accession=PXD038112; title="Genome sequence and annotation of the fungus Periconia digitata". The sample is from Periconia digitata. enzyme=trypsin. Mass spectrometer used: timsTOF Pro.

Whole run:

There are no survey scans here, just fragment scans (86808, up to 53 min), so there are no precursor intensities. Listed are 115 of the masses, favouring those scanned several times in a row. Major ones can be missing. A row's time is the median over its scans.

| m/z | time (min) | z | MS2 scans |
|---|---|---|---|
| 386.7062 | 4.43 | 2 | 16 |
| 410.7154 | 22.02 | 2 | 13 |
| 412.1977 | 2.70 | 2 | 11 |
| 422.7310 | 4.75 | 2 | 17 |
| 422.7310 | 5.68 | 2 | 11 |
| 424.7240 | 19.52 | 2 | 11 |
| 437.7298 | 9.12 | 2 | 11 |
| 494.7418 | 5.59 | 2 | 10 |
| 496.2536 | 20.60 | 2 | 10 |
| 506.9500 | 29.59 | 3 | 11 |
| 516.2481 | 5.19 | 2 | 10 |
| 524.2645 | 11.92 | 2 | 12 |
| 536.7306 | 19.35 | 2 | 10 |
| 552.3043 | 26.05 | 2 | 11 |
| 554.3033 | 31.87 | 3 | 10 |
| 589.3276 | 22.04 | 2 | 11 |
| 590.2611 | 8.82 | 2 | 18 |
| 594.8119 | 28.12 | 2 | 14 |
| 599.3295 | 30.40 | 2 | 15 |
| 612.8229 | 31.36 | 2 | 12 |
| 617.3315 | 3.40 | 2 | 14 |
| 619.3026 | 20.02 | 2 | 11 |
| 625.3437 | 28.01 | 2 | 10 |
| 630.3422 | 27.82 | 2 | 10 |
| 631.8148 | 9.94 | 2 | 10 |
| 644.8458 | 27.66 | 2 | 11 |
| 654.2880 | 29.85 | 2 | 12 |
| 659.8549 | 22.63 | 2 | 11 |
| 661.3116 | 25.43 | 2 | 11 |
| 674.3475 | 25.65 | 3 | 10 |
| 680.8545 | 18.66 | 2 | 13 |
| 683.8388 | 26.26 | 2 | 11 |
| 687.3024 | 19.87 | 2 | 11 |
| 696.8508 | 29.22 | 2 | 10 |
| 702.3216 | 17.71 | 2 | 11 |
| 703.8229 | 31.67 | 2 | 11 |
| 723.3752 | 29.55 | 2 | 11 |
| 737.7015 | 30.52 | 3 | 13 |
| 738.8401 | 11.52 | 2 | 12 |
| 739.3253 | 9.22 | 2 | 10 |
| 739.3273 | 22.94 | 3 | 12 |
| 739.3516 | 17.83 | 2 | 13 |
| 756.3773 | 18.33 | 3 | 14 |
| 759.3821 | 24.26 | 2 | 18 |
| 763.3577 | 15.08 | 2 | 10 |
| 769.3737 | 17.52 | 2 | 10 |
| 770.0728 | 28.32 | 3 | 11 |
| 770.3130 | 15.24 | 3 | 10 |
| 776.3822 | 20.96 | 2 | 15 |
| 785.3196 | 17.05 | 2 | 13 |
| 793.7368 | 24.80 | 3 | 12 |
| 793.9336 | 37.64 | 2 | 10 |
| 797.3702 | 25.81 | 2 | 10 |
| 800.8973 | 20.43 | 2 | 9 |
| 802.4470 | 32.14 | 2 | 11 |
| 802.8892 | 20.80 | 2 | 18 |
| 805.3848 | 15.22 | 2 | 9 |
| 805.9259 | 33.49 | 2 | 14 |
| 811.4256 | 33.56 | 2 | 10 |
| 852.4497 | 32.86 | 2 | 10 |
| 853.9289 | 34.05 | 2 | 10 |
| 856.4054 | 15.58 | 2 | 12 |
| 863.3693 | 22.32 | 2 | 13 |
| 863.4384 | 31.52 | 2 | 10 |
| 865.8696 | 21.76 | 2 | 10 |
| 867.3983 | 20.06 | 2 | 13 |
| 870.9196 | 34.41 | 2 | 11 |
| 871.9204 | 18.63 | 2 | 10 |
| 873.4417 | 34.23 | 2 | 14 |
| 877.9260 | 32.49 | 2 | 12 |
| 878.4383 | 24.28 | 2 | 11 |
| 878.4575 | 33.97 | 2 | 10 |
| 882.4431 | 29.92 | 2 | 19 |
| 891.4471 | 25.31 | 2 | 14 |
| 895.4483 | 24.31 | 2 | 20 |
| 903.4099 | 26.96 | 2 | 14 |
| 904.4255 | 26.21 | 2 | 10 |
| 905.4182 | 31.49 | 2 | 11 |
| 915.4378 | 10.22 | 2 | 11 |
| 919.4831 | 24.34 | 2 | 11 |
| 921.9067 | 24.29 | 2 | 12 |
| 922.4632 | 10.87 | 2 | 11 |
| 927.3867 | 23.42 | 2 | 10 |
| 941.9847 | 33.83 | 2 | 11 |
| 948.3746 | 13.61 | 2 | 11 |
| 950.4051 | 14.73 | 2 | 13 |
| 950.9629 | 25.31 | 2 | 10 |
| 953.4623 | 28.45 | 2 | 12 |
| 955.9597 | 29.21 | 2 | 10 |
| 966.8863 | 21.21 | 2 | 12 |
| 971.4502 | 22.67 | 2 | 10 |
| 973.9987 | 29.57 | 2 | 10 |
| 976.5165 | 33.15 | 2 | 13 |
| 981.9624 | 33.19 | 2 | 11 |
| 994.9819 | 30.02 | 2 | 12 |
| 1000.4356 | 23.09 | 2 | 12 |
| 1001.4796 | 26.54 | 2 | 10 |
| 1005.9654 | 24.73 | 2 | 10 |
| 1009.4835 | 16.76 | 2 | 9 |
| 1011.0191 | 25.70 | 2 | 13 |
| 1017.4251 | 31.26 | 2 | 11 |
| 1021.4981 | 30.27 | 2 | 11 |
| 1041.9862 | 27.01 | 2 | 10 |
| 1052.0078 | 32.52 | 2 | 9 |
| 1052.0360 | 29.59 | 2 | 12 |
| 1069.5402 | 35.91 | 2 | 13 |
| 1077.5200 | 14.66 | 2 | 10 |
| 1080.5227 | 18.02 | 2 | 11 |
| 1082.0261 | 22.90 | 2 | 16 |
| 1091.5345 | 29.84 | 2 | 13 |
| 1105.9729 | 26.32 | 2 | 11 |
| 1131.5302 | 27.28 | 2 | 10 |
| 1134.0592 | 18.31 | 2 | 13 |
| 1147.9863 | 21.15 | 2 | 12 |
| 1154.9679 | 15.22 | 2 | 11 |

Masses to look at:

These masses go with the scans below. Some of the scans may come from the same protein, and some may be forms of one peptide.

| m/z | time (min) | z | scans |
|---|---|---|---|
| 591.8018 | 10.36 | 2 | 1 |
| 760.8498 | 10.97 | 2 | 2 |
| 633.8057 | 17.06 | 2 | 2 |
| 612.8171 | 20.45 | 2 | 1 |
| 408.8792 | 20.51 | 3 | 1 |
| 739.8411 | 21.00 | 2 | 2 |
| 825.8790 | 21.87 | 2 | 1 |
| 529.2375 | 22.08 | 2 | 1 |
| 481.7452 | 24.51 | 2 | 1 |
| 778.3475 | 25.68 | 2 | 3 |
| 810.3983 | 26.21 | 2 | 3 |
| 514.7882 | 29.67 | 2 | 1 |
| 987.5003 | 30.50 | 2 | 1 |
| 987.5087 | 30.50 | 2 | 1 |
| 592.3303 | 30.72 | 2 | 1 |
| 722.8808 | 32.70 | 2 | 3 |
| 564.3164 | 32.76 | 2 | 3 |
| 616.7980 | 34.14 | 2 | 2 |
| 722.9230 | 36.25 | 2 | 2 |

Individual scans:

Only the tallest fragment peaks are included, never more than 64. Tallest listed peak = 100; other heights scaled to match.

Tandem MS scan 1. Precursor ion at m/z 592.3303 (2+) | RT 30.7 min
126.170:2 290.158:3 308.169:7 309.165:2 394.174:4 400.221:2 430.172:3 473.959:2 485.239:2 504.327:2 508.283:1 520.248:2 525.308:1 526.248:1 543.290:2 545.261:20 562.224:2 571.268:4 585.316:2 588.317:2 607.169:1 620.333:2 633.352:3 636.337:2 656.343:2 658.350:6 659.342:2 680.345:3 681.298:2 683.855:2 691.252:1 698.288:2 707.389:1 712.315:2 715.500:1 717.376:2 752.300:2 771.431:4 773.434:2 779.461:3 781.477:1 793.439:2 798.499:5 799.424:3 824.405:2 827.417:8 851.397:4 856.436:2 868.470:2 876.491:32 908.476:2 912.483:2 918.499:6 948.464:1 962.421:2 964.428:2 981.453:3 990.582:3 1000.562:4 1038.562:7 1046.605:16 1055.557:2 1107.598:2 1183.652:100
Likeliest peptide: no peptide assigned

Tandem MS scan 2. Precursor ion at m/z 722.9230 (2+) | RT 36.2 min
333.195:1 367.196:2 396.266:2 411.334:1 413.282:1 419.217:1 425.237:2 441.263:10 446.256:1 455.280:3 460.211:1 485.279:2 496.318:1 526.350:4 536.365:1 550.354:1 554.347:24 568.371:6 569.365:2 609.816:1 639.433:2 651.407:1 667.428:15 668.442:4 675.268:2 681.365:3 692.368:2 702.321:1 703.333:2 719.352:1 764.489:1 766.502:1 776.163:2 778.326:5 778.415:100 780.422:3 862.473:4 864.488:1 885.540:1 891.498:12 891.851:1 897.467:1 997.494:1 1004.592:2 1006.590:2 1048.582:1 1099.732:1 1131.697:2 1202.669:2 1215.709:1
Likeliest peptide: VDILLIPGPPPGTR, favoured, 80%; or other, outside chance, 20%
Source protein: DJ-1/PfpI domain-containing protein (PDIGIT_LOCUS3202, A0A9W4U7B4), if the peptide is right
Labelled peaks:
  441.263 b4
  446.256 y9++
  455.280 int(DILL)
  554.347 b5
  667.428 b6
  681.365 y7
  764.489 b7
  778.415 y8
  891.498 y9
  1004.592 y10

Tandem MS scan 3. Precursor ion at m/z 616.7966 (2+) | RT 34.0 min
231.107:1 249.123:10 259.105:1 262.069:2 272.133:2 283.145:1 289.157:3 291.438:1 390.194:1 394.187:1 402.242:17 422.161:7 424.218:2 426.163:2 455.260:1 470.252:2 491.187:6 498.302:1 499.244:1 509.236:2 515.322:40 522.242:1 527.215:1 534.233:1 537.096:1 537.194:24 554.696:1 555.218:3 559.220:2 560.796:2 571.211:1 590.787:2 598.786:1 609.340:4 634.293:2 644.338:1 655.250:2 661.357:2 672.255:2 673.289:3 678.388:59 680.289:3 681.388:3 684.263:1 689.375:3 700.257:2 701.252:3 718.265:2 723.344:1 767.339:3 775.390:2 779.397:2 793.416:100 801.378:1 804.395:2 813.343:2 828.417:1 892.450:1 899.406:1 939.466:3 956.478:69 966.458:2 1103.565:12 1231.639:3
Likeliest peptide: EFYDYLLNR, secure, 99%
Source protein: ubiquitinyl hydrolase 1 (PDIGIT_LOCUS2597, A0A9W4U475)
Labelled peaks:
  249.123 a2
  259.105 b2-H2O
  272.133 y2-NH3
  289.157 y2
  402.242 y3
  422.161 b3-H2O
  426.163 int(FYD)
  498.302 y4-NH3
  515.322 y4
  537.194 b4-H2O
  661.357 y5-NH3
  678.388 y5
  700.257 b5-H2O
  718.265 b5
  793.416 y6
  813.343 b6-H2O
  956.478 y7

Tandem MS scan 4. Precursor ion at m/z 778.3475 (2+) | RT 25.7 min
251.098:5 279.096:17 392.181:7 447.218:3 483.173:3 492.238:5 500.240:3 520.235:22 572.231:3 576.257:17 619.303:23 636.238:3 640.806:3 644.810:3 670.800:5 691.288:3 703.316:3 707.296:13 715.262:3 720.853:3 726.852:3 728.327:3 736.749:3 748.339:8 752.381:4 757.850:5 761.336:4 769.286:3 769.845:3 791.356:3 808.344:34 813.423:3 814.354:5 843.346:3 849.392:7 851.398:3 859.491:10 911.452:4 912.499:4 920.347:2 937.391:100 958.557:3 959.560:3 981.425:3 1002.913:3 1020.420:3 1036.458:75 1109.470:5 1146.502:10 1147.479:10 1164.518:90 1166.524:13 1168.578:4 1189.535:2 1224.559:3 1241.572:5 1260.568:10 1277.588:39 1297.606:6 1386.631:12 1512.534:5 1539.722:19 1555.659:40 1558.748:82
Likeliest peptide: DYIQVETMEGENK, secure, 99%
Source protein: ubiquitinyl hydrolase 1 (PDIGIT_LOCUS2597, A0A9W4U475)
Labelled peaks:
  251.098 a2
  279.096 b2
  392.181 b3
  447.218 y4
  492.238 a4
  520.235 b4
  576.257 y5
  619.303 b5
  707.296 y6
  748.339 b6
  769.845 precursor-NH3++
  808.344 y7
  849.392 b7
  920.347 y8-NH3
  937.391 y8
  1036.458 y9
  1109.470 b9
  1146.502 y10-H2O
  1147.479 y10-NH3
  1164.518 y10
  1260.568 y11-NH3
  1277.588 y11

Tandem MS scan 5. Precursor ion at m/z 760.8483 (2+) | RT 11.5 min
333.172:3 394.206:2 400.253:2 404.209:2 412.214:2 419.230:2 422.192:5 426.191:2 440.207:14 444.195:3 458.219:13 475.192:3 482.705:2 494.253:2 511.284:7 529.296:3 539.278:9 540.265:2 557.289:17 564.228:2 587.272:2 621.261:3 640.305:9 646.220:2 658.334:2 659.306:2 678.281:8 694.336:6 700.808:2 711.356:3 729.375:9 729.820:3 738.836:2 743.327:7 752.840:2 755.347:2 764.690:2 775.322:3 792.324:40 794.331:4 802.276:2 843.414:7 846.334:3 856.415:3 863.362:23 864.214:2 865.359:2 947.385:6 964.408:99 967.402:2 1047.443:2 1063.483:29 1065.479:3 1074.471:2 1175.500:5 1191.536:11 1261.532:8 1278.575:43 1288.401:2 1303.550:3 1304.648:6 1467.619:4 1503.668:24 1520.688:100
Likeliest peptide: EISQVTANGGC[+57.0215]ADAK, secure, 99%
Source protein: ubiquitinyl hydrolase 1 (PDIGIT_LOCUS2597, A0A9W4U475)
Labelled peaks:
  333.172 y3
  404.209 y4
  440.207 b4-H2O
  458.219 b4
  482.705 y10++
  529.296 a5
  539.278 b5-H2O
  540.265 b5-NH3
  557.289 b5
  587.272 y12-H2O++
  621.261 y6
  658.334 b6
  678.281 y7
  711.356 b7-H2O
  729.375 b7
  792.324 y8
  843.414 b8
  846.334 y9-NH3
  863.362 y9
  947.385 y10-NH3
  964.408 y10
  1063.483 y11
  1191.536 y12
  1261.532 y13-NH3
  1278.575 y13
  1303.550 b13
  1520.688 precursor

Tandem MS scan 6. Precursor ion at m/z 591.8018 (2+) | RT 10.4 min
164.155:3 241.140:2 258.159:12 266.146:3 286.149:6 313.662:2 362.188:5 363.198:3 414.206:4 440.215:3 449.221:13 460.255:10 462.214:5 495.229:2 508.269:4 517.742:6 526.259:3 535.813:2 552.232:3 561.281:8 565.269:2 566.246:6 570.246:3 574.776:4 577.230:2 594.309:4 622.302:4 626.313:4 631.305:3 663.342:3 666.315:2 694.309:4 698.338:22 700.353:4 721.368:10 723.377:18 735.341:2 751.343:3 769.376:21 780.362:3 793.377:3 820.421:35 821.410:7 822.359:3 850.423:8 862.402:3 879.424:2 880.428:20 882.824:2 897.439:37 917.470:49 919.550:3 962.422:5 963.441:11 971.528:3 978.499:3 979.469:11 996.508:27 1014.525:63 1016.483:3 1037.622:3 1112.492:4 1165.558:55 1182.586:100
Likeliest peptide: WVQAHVEEGK, probable, 90%
Source protein: DJ-1/PfpI domain-containing protein (PDIGIT_LOCUS3202, A0A9W4U7B4)
Labelled peaks:
  258.159 a2
  286.149 b2
  414.206 b3
  440.215 y8-H2O++
  449.221 y8++
  462.214 y4
  561.281 y5
  594.309 a5
  622.302 b5
  698.338 y6
  721.368 b6
  769.376 y7
  850.423 b7
  879.424 y8-H2O
  897.439 y8
  962.422 b8-NH3
  978.499 y9-H2O
  979.469 b8
  996.508 y9

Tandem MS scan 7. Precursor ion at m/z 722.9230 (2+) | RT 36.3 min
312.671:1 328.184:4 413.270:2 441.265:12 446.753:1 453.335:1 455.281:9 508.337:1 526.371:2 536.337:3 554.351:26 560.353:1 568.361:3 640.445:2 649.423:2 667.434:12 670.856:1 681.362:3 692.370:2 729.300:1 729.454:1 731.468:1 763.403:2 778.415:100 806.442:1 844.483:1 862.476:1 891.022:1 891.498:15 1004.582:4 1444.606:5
Likeliest peptide: VDILLIPGPPPGTR, probable, 90%
Source protein: DJ-1/PfpI domain-containing protein (PDIGIT_LOCUS3202, A0A9W4U7B4)
Labelled peaks:
  328.184 b3
  413.270 a4
  441.265 b4
  455.281 int(DILL)
  536.337 b5-H2O
  554.351 b5
  649.423 b6-H2O
  667.434 b6
  681.362 y7
  778.415 y8
  891.498 y9
  1004.582 y10

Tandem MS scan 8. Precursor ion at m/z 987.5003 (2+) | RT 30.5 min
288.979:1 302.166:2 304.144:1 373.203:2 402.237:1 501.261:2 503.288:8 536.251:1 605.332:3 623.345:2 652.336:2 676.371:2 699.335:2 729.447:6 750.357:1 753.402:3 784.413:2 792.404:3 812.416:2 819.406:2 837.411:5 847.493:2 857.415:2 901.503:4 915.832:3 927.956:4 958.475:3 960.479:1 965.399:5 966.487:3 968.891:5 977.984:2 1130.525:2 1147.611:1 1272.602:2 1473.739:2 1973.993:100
Likeliest peptide: STLAQSEIQDGDILTVQR, probable, 90%
Source protein: ubiquitinyl hydrolase 1 (PDIGIT_LOCUS2597, A0A9W4U475)
Labelled peaks:
  302.166 b3
  373.203 b4
  402.237 y3
  501.261 b5
  503.288 y4
  729.447 y6
  792.404 y14-H2O++
  812.416 b8-H2O
  901.503 y8
  958.475 b9
  1130.525 b11
  1473.739 y13
  1973.993 precursor

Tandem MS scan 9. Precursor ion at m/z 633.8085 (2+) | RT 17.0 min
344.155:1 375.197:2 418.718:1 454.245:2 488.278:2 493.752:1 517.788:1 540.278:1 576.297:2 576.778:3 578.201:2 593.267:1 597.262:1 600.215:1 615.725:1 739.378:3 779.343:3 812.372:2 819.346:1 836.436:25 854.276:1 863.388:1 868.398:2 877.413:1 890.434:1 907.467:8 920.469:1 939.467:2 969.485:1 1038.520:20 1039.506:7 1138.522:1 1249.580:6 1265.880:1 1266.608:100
Likeliest peptide: DIMAPNHLAER, secure, 99%
Source protein: ubiquitinyl hydrolase 1 (PDIGIT_LOCUS2597, A0A9W4U475)
Labelled peaks:
  375.197 y3
  418.718 y7++
  488.278 y4
  576.297 y10++
  739.378 y6
  779.343 b7
  836.436 y7
  890.434 y8-NH3
  907.467 y8
  1266.608 precursor

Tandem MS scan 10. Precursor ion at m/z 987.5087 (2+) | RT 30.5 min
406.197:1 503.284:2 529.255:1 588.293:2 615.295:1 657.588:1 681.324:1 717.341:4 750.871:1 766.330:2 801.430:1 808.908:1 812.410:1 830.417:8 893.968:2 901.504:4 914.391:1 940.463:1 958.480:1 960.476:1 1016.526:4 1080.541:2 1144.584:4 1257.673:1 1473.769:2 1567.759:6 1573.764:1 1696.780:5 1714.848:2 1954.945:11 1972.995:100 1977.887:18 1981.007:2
The same precursor as scan 8 and at about the same time. Recurring here: scan 8's b9, y4 and y8.
Likeliest peptide: STLAQSEIQDGDILTVQR, probable, 90%
Source protein: ubiquitinyl hydrolase 1 (PDIGIT_LOCUS2597, A0A9W4U475)
Labelled peaks:
  503.284 y4
  588.293 b6
  717.341 b7
  812.410 b8-H2O
  830.417 b8
  901.504 y8
  940.463 b9-H2O
  958.480 b9
  1016.526 y9
  1144.584 y10
  1257.673 y11

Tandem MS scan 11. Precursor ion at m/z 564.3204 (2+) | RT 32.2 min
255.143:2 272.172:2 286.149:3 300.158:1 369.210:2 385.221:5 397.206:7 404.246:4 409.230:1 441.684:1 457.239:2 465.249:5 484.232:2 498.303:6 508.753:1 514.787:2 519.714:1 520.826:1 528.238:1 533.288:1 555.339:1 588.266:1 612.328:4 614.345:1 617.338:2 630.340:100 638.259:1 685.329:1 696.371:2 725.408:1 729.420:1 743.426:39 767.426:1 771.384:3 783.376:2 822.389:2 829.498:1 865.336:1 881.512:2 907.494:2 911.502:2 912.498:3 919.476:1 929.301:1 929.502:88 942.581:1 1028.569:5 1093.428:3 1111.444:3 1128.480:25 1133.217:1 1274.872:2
Likeliest peptide: VVWLPEGLSK, secure, 99%
Source protein: ubiquitinyl hydrolase 1 (PDIGIT_LOCUS2597, A0A9W4U475)
Labelled peaks:
  385.221 b3
  397.206 int(LPEG)
  404.246 y4
  465.249 y8++
  484.232 int(PEGLS)
  498.303 b4
  514.787 y9++
  533.288 y5
  612.328 y6-H2O
  630.340 y6
  725.408 y7-H2O
  743.426 y7
  929.502 y8
  1028.569 y9

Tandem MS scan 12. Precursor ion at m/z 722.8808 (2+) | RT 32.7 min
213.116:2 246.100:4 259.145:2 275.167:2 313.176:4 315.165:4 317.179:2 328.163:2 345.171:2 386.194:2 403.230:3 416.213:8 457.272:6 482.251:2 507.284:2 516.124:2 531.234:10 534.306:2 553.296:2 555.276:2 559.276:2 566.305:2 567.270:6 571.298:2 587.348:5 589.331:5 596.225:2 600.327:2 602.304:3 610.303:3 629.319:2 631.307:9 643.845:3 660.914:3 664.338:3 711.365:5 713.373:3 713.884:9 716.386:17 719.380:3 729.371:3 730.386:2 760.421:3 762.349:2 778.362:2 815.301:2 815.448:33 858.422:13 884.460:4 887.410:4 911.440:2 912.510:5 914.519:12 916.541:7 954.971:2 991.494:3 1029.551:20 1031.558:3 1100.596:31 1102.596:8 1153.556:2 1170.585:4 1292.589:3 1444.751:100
Likeliest peptide: TGSVADVVEALQQK, secure, 99%
Source protein: ubiquitinyl hydrolase 1 (PDIGIT_LOCUS2597, A0A9W4U475)
Labelled peaks:
  275.167 y2
  315.165 int(GSVA)
  317.179 a4
  345.171 b4
  386.194 y3-NH3
  403.230 y3
  416.213 b5
  531.234 b6
  587.348 y5
  600.327 y11++
  643.845 y12++
  711.365 b8-H2O
  713.884 precursor-H2O++
  716.386 y6
  729.371 b8
  815.448 y7
  858.422 b9
  911.440 b10-H2O
  914.519 y8
  1029.551 y9
  1100.596 y10
  1153.556 b12-NH3
  1170.585 b12
  1444.751 precursor

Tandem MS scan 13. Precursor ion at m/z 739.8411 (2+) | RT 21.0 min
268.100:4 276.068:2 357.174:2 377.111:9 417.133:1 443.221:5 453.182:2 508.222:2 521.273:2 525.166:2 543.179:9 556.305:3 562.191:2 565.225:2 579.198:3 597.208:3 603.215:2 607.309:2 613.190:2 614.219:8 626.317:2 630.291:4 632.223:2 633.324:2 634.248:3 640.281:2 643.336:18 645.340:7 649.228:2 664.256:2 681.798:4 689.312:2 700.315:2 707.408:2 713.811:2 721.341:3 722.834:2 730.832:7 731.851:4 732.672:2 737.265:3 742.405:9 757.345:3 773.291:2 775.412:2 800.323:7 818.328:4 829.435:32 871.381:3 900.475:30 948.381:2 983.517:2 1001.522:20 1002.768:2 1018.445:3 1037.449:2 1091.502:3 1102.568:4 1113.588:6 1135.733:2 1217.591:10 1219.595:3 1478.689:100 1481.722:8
Likeliest peptide: TC[+57.0215]DTTASVSLVSTH, secure, 99%
Source protein: DJ-1/PfpI domain-containing protein (PDIGIT_LOCUS3202, A0A9W4U7B4)
Labelled peaks:
  377.111 b3
  443.221 y4
  556.305 y5
  579.198 b5
  632.223 b6-H2O
  643.336 y6
  689.312 y13++
  730.832 precursor-H2O++
  737.265 b7
  742.405 y7
  818.328 b8-H2O
  829.435 y8
  900.475 y9
  983.517 y10-H2O
  1001.522 y10
  1018.445 b10-H2O
  1102.568 y11
  1217.591 y12

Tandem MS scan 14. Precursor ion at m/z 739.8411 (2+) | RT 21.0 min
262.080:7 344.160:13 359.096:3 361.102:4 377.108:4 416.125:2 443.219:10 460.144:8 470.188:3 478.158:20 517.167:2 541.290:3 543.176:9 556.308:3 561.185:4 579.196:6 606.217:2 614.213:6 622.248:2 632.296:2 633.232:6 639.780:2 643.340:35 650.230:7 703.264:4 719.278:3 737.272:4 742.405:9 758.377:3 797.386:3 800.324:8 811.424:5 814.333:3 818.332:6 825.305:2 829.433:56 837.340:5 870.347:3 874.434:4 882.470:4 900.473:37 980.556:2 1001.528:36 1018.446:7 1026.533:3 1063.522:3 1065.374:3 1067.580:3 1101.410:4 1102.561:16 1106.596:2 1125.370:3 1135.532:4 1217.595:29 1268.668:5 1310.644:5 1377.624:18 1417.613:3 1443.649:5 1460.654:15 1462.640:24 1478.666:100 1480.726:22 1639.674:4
The same precursor as scan 13 and at about the same time. Recurring here: that scan's y5, y6, y7, y8, y9, y10, y11 and y12.
Likeliest peptide: TC[+57.0215]DTTASVSLVSTH, secure, 99%
Source protein: DJ-1/PfpI domain-containing protein (PDIGIT_LOCUS3202, A0A9W4U7B4)
Labelled peaks:
  262.080 b2
  344.160 y3
  359.096 b3-H2O
  377.108 b3
  443.219 y4
  460.144 b4-H2O
  478.158 b4
  556.308 y5
  561.185 b5-H2O
  579.196 b5
  622.248 a6
  643.340 y6
  650.230 b6
  719.278 b7-H2O
  737.272 b7
  742.405 y7
  811.424 y8-H2O
  818.332 b8-H2O
  829.433 y8
  882.470 y9-H2O
  900.473 y9
  1001.528 y10
  1018.446 b10-H2O
  1102.561 y11
  1135.532 b11
  1217.595 y12
  1377.624 y13
  1478.666 precursor

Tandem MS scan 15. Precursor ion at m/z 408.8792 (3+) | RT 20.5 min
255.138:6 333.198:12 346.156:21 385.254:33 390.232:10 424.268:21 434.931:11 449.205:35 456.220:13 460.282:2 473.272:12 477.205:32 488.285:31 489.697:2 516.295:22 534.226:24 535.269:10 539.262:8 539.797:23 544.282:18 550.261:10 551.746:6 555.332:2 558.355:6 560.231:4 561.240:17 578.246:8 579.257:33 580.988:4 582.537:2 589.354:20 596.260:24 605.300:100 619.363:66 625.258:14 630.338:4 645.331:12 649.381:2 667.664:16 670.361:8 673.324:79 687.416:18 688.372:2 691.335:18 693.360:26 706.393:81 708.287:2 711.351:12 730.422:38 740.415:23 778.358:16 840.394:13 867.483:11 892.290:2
Likeliest peptide: EEVHTLMIPR, secure, 98%
Source protein: ubiquitinyl hydrolase 1 (PDIGIT_LOCUS2597, A0A9W4U475)
Labelled peaks:
  385.254 y3
  477.205 b4-H2O
  516.295 y4
  539.797 y9-NH3++
  578.246 b5-H2O
  596.260 b5
  691.335 b6-H2O
  730.422 y6
  840.394 b7
  867.483 y7

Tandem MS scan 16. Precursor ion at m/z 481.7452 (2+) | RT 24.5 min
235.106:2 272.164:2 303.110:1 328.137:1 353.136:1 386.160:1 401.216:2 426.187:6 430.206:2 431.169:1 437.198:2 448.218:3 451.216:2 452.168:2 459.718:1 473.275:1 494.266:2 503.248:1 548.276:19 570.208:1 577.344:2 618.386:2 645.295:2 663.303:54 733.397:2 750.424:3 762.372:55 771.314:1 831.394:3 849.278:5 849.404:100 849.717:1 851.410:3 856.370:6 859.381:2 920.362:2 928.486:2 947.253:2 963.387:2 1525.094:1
Likeliest peptide: ISVDFEPR, secure, 99%
Source protein: ubiquitinyl hydrolase 1 (PDIGIT_LOCUS2597, A0A9W4U475)
Labelled peaks:
  401.216 y3
  548.276 y4
  645.295 y5-H2O
  663.303 y5
  762.372 y6
  831.394 y7-H2O
  849.404 y7

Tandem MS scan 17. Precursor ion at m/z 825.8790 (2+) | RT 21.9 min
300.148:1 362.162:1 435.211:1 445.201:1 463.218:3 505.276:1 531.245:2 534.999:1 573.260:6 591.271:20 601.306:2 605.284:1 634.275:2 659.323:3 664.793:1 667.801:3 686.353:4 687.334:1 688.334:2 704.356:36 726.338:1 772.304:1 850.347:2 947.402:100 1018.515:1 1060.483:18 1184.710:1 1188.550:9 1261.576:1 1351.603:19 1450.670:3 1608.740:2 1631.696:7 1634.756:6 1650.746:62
Likeliest peptide: EAVYQIPTDNEESR, secure, 99%
Source protein: ubiquitinyl hydrolase 1 (PDIGIT_LOCUS2597, A0A9W4U475)
Labelled peaks:
  445.201 b4-H2O
  463.218 b4
  573.260 b5-H2O
  591.271 b5
  634.275 y5
  687.334 b6-NH3
  704.356 b6
  850.347 y7
  947.402 y8
  1060.483 y9
  1188.550 y10
  1351.603 y11
  1450.670 y12
  1650.746 precursor

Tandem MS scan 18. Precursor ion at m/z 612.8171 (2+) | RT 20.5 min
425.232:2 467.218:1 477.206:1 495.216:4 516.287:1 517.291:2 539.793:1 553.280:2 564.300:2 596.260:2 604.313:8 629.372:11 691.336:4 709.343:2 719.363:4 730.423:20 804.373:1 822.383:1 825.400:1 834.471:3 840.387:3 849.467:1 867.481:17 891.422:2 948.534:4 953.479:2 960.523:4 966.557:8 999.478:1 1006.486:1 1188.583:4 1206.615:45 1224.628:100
Same neutral mass as scan 15, in a different charge state and at about the same time. Shared peaks include scan 15's b5, b7, y4, y6 and y7.
Likeliest peptide: EEVHTLMIPR, secure, 99%
Source protein: ubiquitinyl hydrolase 1 (PDIGIT_LOCUS2597, A0A9W4U475)
Labelled peaks:
  425.232 y7-H2O++
  467.218 a4
  477.206 b4-H2O
  495.216 b4
  516.287 y4
  539.793 y9-NH3++
  596.260 b5
  604.313 precursor-NH3++
  629.372 y5
  691.336 b6-H2O
  709.343 b6
  730.423 y6
  822.383 b7-H2O
  840.387 b7
  849.467 y7-H2O
  867.481 y7
  948.534 y8-H2O
  953.479 b8
  966.557 y8
  1224.628 precursor

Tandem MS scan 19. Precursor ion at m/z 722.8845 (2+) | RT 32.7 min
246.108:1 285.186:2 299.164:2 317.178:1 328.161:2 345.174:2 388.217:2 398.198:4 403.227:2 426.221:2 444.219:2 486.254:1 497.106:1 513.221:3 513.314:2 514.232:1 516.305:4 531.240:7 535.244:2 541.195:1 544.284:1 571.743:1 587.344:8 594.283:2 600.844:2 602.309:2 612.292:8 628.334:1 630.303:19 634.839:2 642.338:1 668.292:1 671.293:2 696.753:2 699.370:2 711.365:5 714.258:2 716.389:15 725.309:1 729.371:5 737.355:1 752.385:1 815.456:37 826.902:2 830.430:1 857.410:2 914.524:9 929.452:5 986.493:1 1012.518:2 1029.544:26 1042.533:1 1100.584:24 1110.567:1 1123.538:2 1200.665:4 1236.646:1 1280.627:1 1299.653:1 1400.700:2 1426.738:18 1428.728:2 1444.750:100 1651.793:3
The same precursor as scan 12 and at about the same time. Recurring here: scan 12's b8, y3, y5, y6, y7, y8, y9 and y10.
Likeliest peptide: TGSVADVVEALQQK, secure, 99%
Source protein: ubiquitinyl hydrolase 1 (PDIGIT_LOCUS2597, A0A9W4U475)
Labelled peaks:
  246.108 b3
  317.178 a4
  345.174 b4
  398.198 b5-H2O
  403.227 y3
  513.221 b6-H2O
  516.305 y4
  531.240 b6
  587.344 y5
  602.309 a7
  612.292 b7-H2O
  630.303 b7
  634.839 y12-H2O++
  711.365 b8-H2O
  716.389 y6
  729.371 b8
  815.456 y7
  914.524 y8
  929.452 b10
  1012.518 y9-NH3
  1029.544 y9
  1042.533 b11
  1100.584 y10
  1280.627 b13-H2O
  1444.750 precursor

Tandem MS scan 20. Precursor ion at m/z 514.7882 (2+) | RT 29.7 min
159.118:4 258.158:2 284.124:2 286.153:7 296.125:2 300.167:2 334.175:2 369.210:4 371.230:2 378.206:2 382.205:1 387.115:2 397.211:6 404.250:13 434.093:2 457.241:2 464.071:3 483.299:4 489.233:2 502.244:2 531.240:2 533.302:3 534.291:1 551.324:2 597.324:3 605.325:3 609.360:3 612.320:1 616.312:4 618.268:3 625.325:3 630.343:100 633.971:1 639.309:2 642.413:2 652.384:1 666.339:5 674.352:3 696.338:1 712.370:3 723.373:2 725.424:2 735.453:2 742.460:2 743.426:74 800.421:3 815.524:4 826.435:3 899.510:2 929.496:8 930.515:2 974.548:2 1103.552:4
Against scan 11, this peptide measures about 99.06 Da lighter. Shared peaks include that scan's y4, y6, y7 and y8. Moved by the same mass: that scan's b3 to 286.153 (b2 here).
Likeliest peptide: VWLPEGLSK, secure, 99%
Source protein: ubiquitinyl hydrolase 1 (PDIGIT_LOCUS2597, A0A9W4U475)
Labelled peaks:
  258.158 a2
  284.124 int(PEG)
  286.153 b2
  300.167 int(WL)
  404.250 y4
  533.302 y5
  612.320 y6-H2O
  625.325 b5
  630.343 y6
  725.424 y7-H2O
  743.426 y7
  929.496 y8

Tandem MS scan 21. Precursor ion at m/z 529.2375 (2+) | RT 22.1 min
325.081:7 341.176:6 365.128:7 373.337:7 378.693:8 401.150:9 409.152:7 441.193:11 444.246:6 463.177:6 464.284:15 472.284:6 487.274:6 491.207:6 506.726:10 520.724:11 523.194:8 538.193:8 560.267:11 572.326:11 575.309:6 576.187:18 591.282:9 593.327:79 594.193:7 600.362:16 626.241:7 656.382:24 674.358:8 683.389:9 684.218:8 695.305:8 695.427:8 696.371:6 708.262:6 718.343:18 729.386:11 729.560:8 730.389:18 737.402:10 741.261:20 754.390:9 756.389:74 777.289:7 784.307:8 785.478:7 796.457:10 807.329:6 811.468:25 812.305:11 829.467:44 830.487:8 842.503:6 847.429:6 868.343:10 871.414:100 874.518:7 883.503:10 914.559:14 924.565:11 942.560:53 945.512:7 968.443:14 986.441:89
Likeliest peptide: ADDYEAFVK, secure, 99%
Source protein: ubiquitinyl hydrolase 1 (PDIGIT_LOCUS2597, A0A9W4U475)
Labelled peaks:
  464.284 y4
  520.724 precursor-NH3++
  576.187 b5-H2O
  593.327 y5
  756.389 y6
  784.307 a7
  812.305 b7
  871.414 y7
  986.441 y8

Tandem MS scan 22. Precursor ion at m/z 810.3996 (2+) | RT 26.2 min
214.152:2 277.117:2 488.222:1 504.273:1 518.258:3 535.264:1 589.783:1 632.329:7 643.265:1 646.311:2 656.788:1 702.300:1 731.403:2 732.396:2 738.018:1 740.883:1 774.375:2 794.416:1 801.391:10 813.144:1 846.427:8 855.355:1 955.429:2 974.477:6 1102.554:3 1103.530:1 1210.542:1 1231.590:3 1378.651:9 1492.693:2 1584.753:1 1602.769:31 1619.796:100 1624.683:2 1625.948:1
Likeliest peptide: QIFEQQDVQELSR, secure, 99%
Source protein: ubiquitinyl hydrolase 1 (PDIGIT_LOCUS2597, A0A9W4U475)
Labelled peaks:
  214.152 a2
  504.273 y4
  518.258 b4
  632.329 y5
  646.311 b5
  731.403 y6
  774.375 b6
  801.391 precursor-H2O++
  846.427 y7
  974.477 y8
  1102.554 y9
  1231.590 y10
  1378.651 y11
  1619.796 precursor

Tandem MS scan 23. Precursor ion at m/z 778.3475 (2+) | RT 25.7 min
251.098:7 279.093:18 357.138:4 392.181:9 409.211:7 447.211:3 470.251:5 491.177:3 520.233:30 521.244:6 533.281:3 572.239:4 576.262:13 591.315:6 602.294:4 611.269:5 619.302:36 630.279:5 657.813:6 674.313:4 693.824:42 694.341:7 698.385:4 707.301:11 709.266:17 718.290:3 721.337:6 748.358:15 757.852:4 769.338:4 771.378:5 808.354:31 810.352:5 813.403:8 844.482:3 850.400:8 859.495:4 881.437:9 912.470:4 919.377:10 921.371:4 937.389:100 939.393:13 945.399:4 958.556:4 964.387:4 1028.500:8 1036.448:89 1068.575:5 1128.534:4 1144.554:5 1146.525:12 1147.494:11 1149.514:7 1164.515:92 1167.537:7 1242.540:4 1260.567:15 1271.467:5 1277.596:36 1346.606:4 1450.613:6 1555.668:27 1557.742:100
Same precursor as scan 4 and at about the same time. The peaks in common include that scan's y4, y5, y6, y7, y8, y9, y10 and y11.
Likeliest peptide: DYIQVETMEGENK, secure, 99%
Source protein: ubiquitinyl hydrolase 1 (PDIGIT_LOCUS2597, A0A9W4U475)
Labelled peaks:
  251.098 a2
  279.093 b2
  392.181 b3
  447.211 y4
  491.177 int(ETME)
  520.233 b4
  576.262 y5
  591.315 a5
  602.294 b5-NH3
  619.302 b5
  707.301 y6
  748.358 b6
  769.338 precursor-H2O++
  808.354 y7
  919.377 y8-H2O
  937.389 y8
  1036.448 y9
  1146.525 y10-H2O
  1147.494 y10-NH3
  1164.515 y10
  1260.567 y11-NH3
  1277.596 y11

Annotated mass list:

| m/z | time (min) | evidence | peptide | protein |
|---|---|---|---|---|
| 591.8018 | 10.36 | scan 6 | WVQAHVEEGK | DJ-1/PfpI domain-containing protein (A0A9W4U7B4) |
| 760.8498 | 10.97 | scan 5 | EISQVTANGGC[+57.0215]ADAK | ubiquitinyl hydrolase 1 (A0A9W4U475) |
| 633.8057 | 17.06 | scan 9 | DIMAPNHLAER | ubiquitinyl hydrolase 1 (A0A9W4U475) |
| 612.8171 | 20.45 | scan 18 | EEVHTLMIPR | ubiquitinyl hydrolase 1 (A0A9W4U475) |
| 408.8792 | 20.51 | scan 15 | EEVHTLMIPR | ubiquitinyl hydrolase 1 (A0A9W4U475) |
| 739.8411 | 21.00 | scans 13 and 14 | TC[+57.0215]DTTASVSLVSTH | DJ-1/PfpI domain-containing protein (A0A9W4U7B4) |
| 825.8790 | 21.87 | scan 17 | EAVYQIPTDNEESR | ubiquitinyl hydrolase 1 (A0A9W4U475) |
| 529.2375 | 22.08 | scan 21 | ADDYEAFVK | ubiquitinyl hydrolase 1 (A0A9W4U475) |
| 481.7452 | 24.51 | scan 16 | ISVDFEPR | ubiquitinyl hydrolase 1 (A0A9W4U475) |
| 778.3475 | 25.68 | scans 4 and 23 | DYIQVETMEGENK | ubiquitinyl hydrolase 1 (A0A9W4U475) |
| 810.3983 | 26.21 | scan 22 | QIFEQQDVQELSR | ubiquitinyl hydrolase 1 (A0A9W4U475) |
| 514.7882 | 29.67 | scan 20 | VWLPEGLSK | ubiquitinyl hydrolase 1 (A0A9W4U475) |
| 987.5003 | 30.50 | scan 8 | STLAQSEIQDGDILTVQR | ubiquitinyl hydrolase 1 (A0A9W4U475) |
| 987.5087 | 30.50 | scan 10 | STLAQSEIQDGDILTVQR | ubiquitinyl hydrolase 1 (A0A9W4U475) |
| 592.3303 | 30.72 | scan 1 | unknown | - |
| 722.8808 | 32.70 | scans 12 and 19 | TGSVADVVEALQQK | ubiquitinyl hydrolase 1 (A0A9W4U475) |
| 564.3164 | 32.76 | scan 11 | VVWLPEGLSK | ubiquitinyl hydrolase 1 (A0A9W4U475) |
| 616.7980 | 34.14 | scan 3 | EFYDYLLNR | ubiquitinyl hydrolase 1 (A0A9W4U475) |
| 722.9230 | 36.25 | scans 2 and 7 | VDILLIPGPPPGTR | DJ-1/PfpI domain-containing protein (A0A9W4U7B4) |

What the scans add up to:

- Scans 3, 4, 5, 8, 9, 10, 11, 12, 15, 16, 17, 18, 19, 20, 21, 22 and 23: 13 peptides of ubiquitinyl hydrolase 1 (PDIGIT_LOCUS2597, A0A9W4U475). These scans cover residues 209-217, 413-426, 462-474, 539-551, 721-731, 952-969, 975-1006 and 1109-1142 of its 1299 residues.
- Scans 6, 7, 13 and 14: 3 peptides of DJ-1/PfpI domain-containing protein (PDIGIT_LOCUS3202, A0A9W4U7B4). These scans cover residues 87-100, 112-125 and 133-142 of its 280 residues. Scan 2 may belong here too.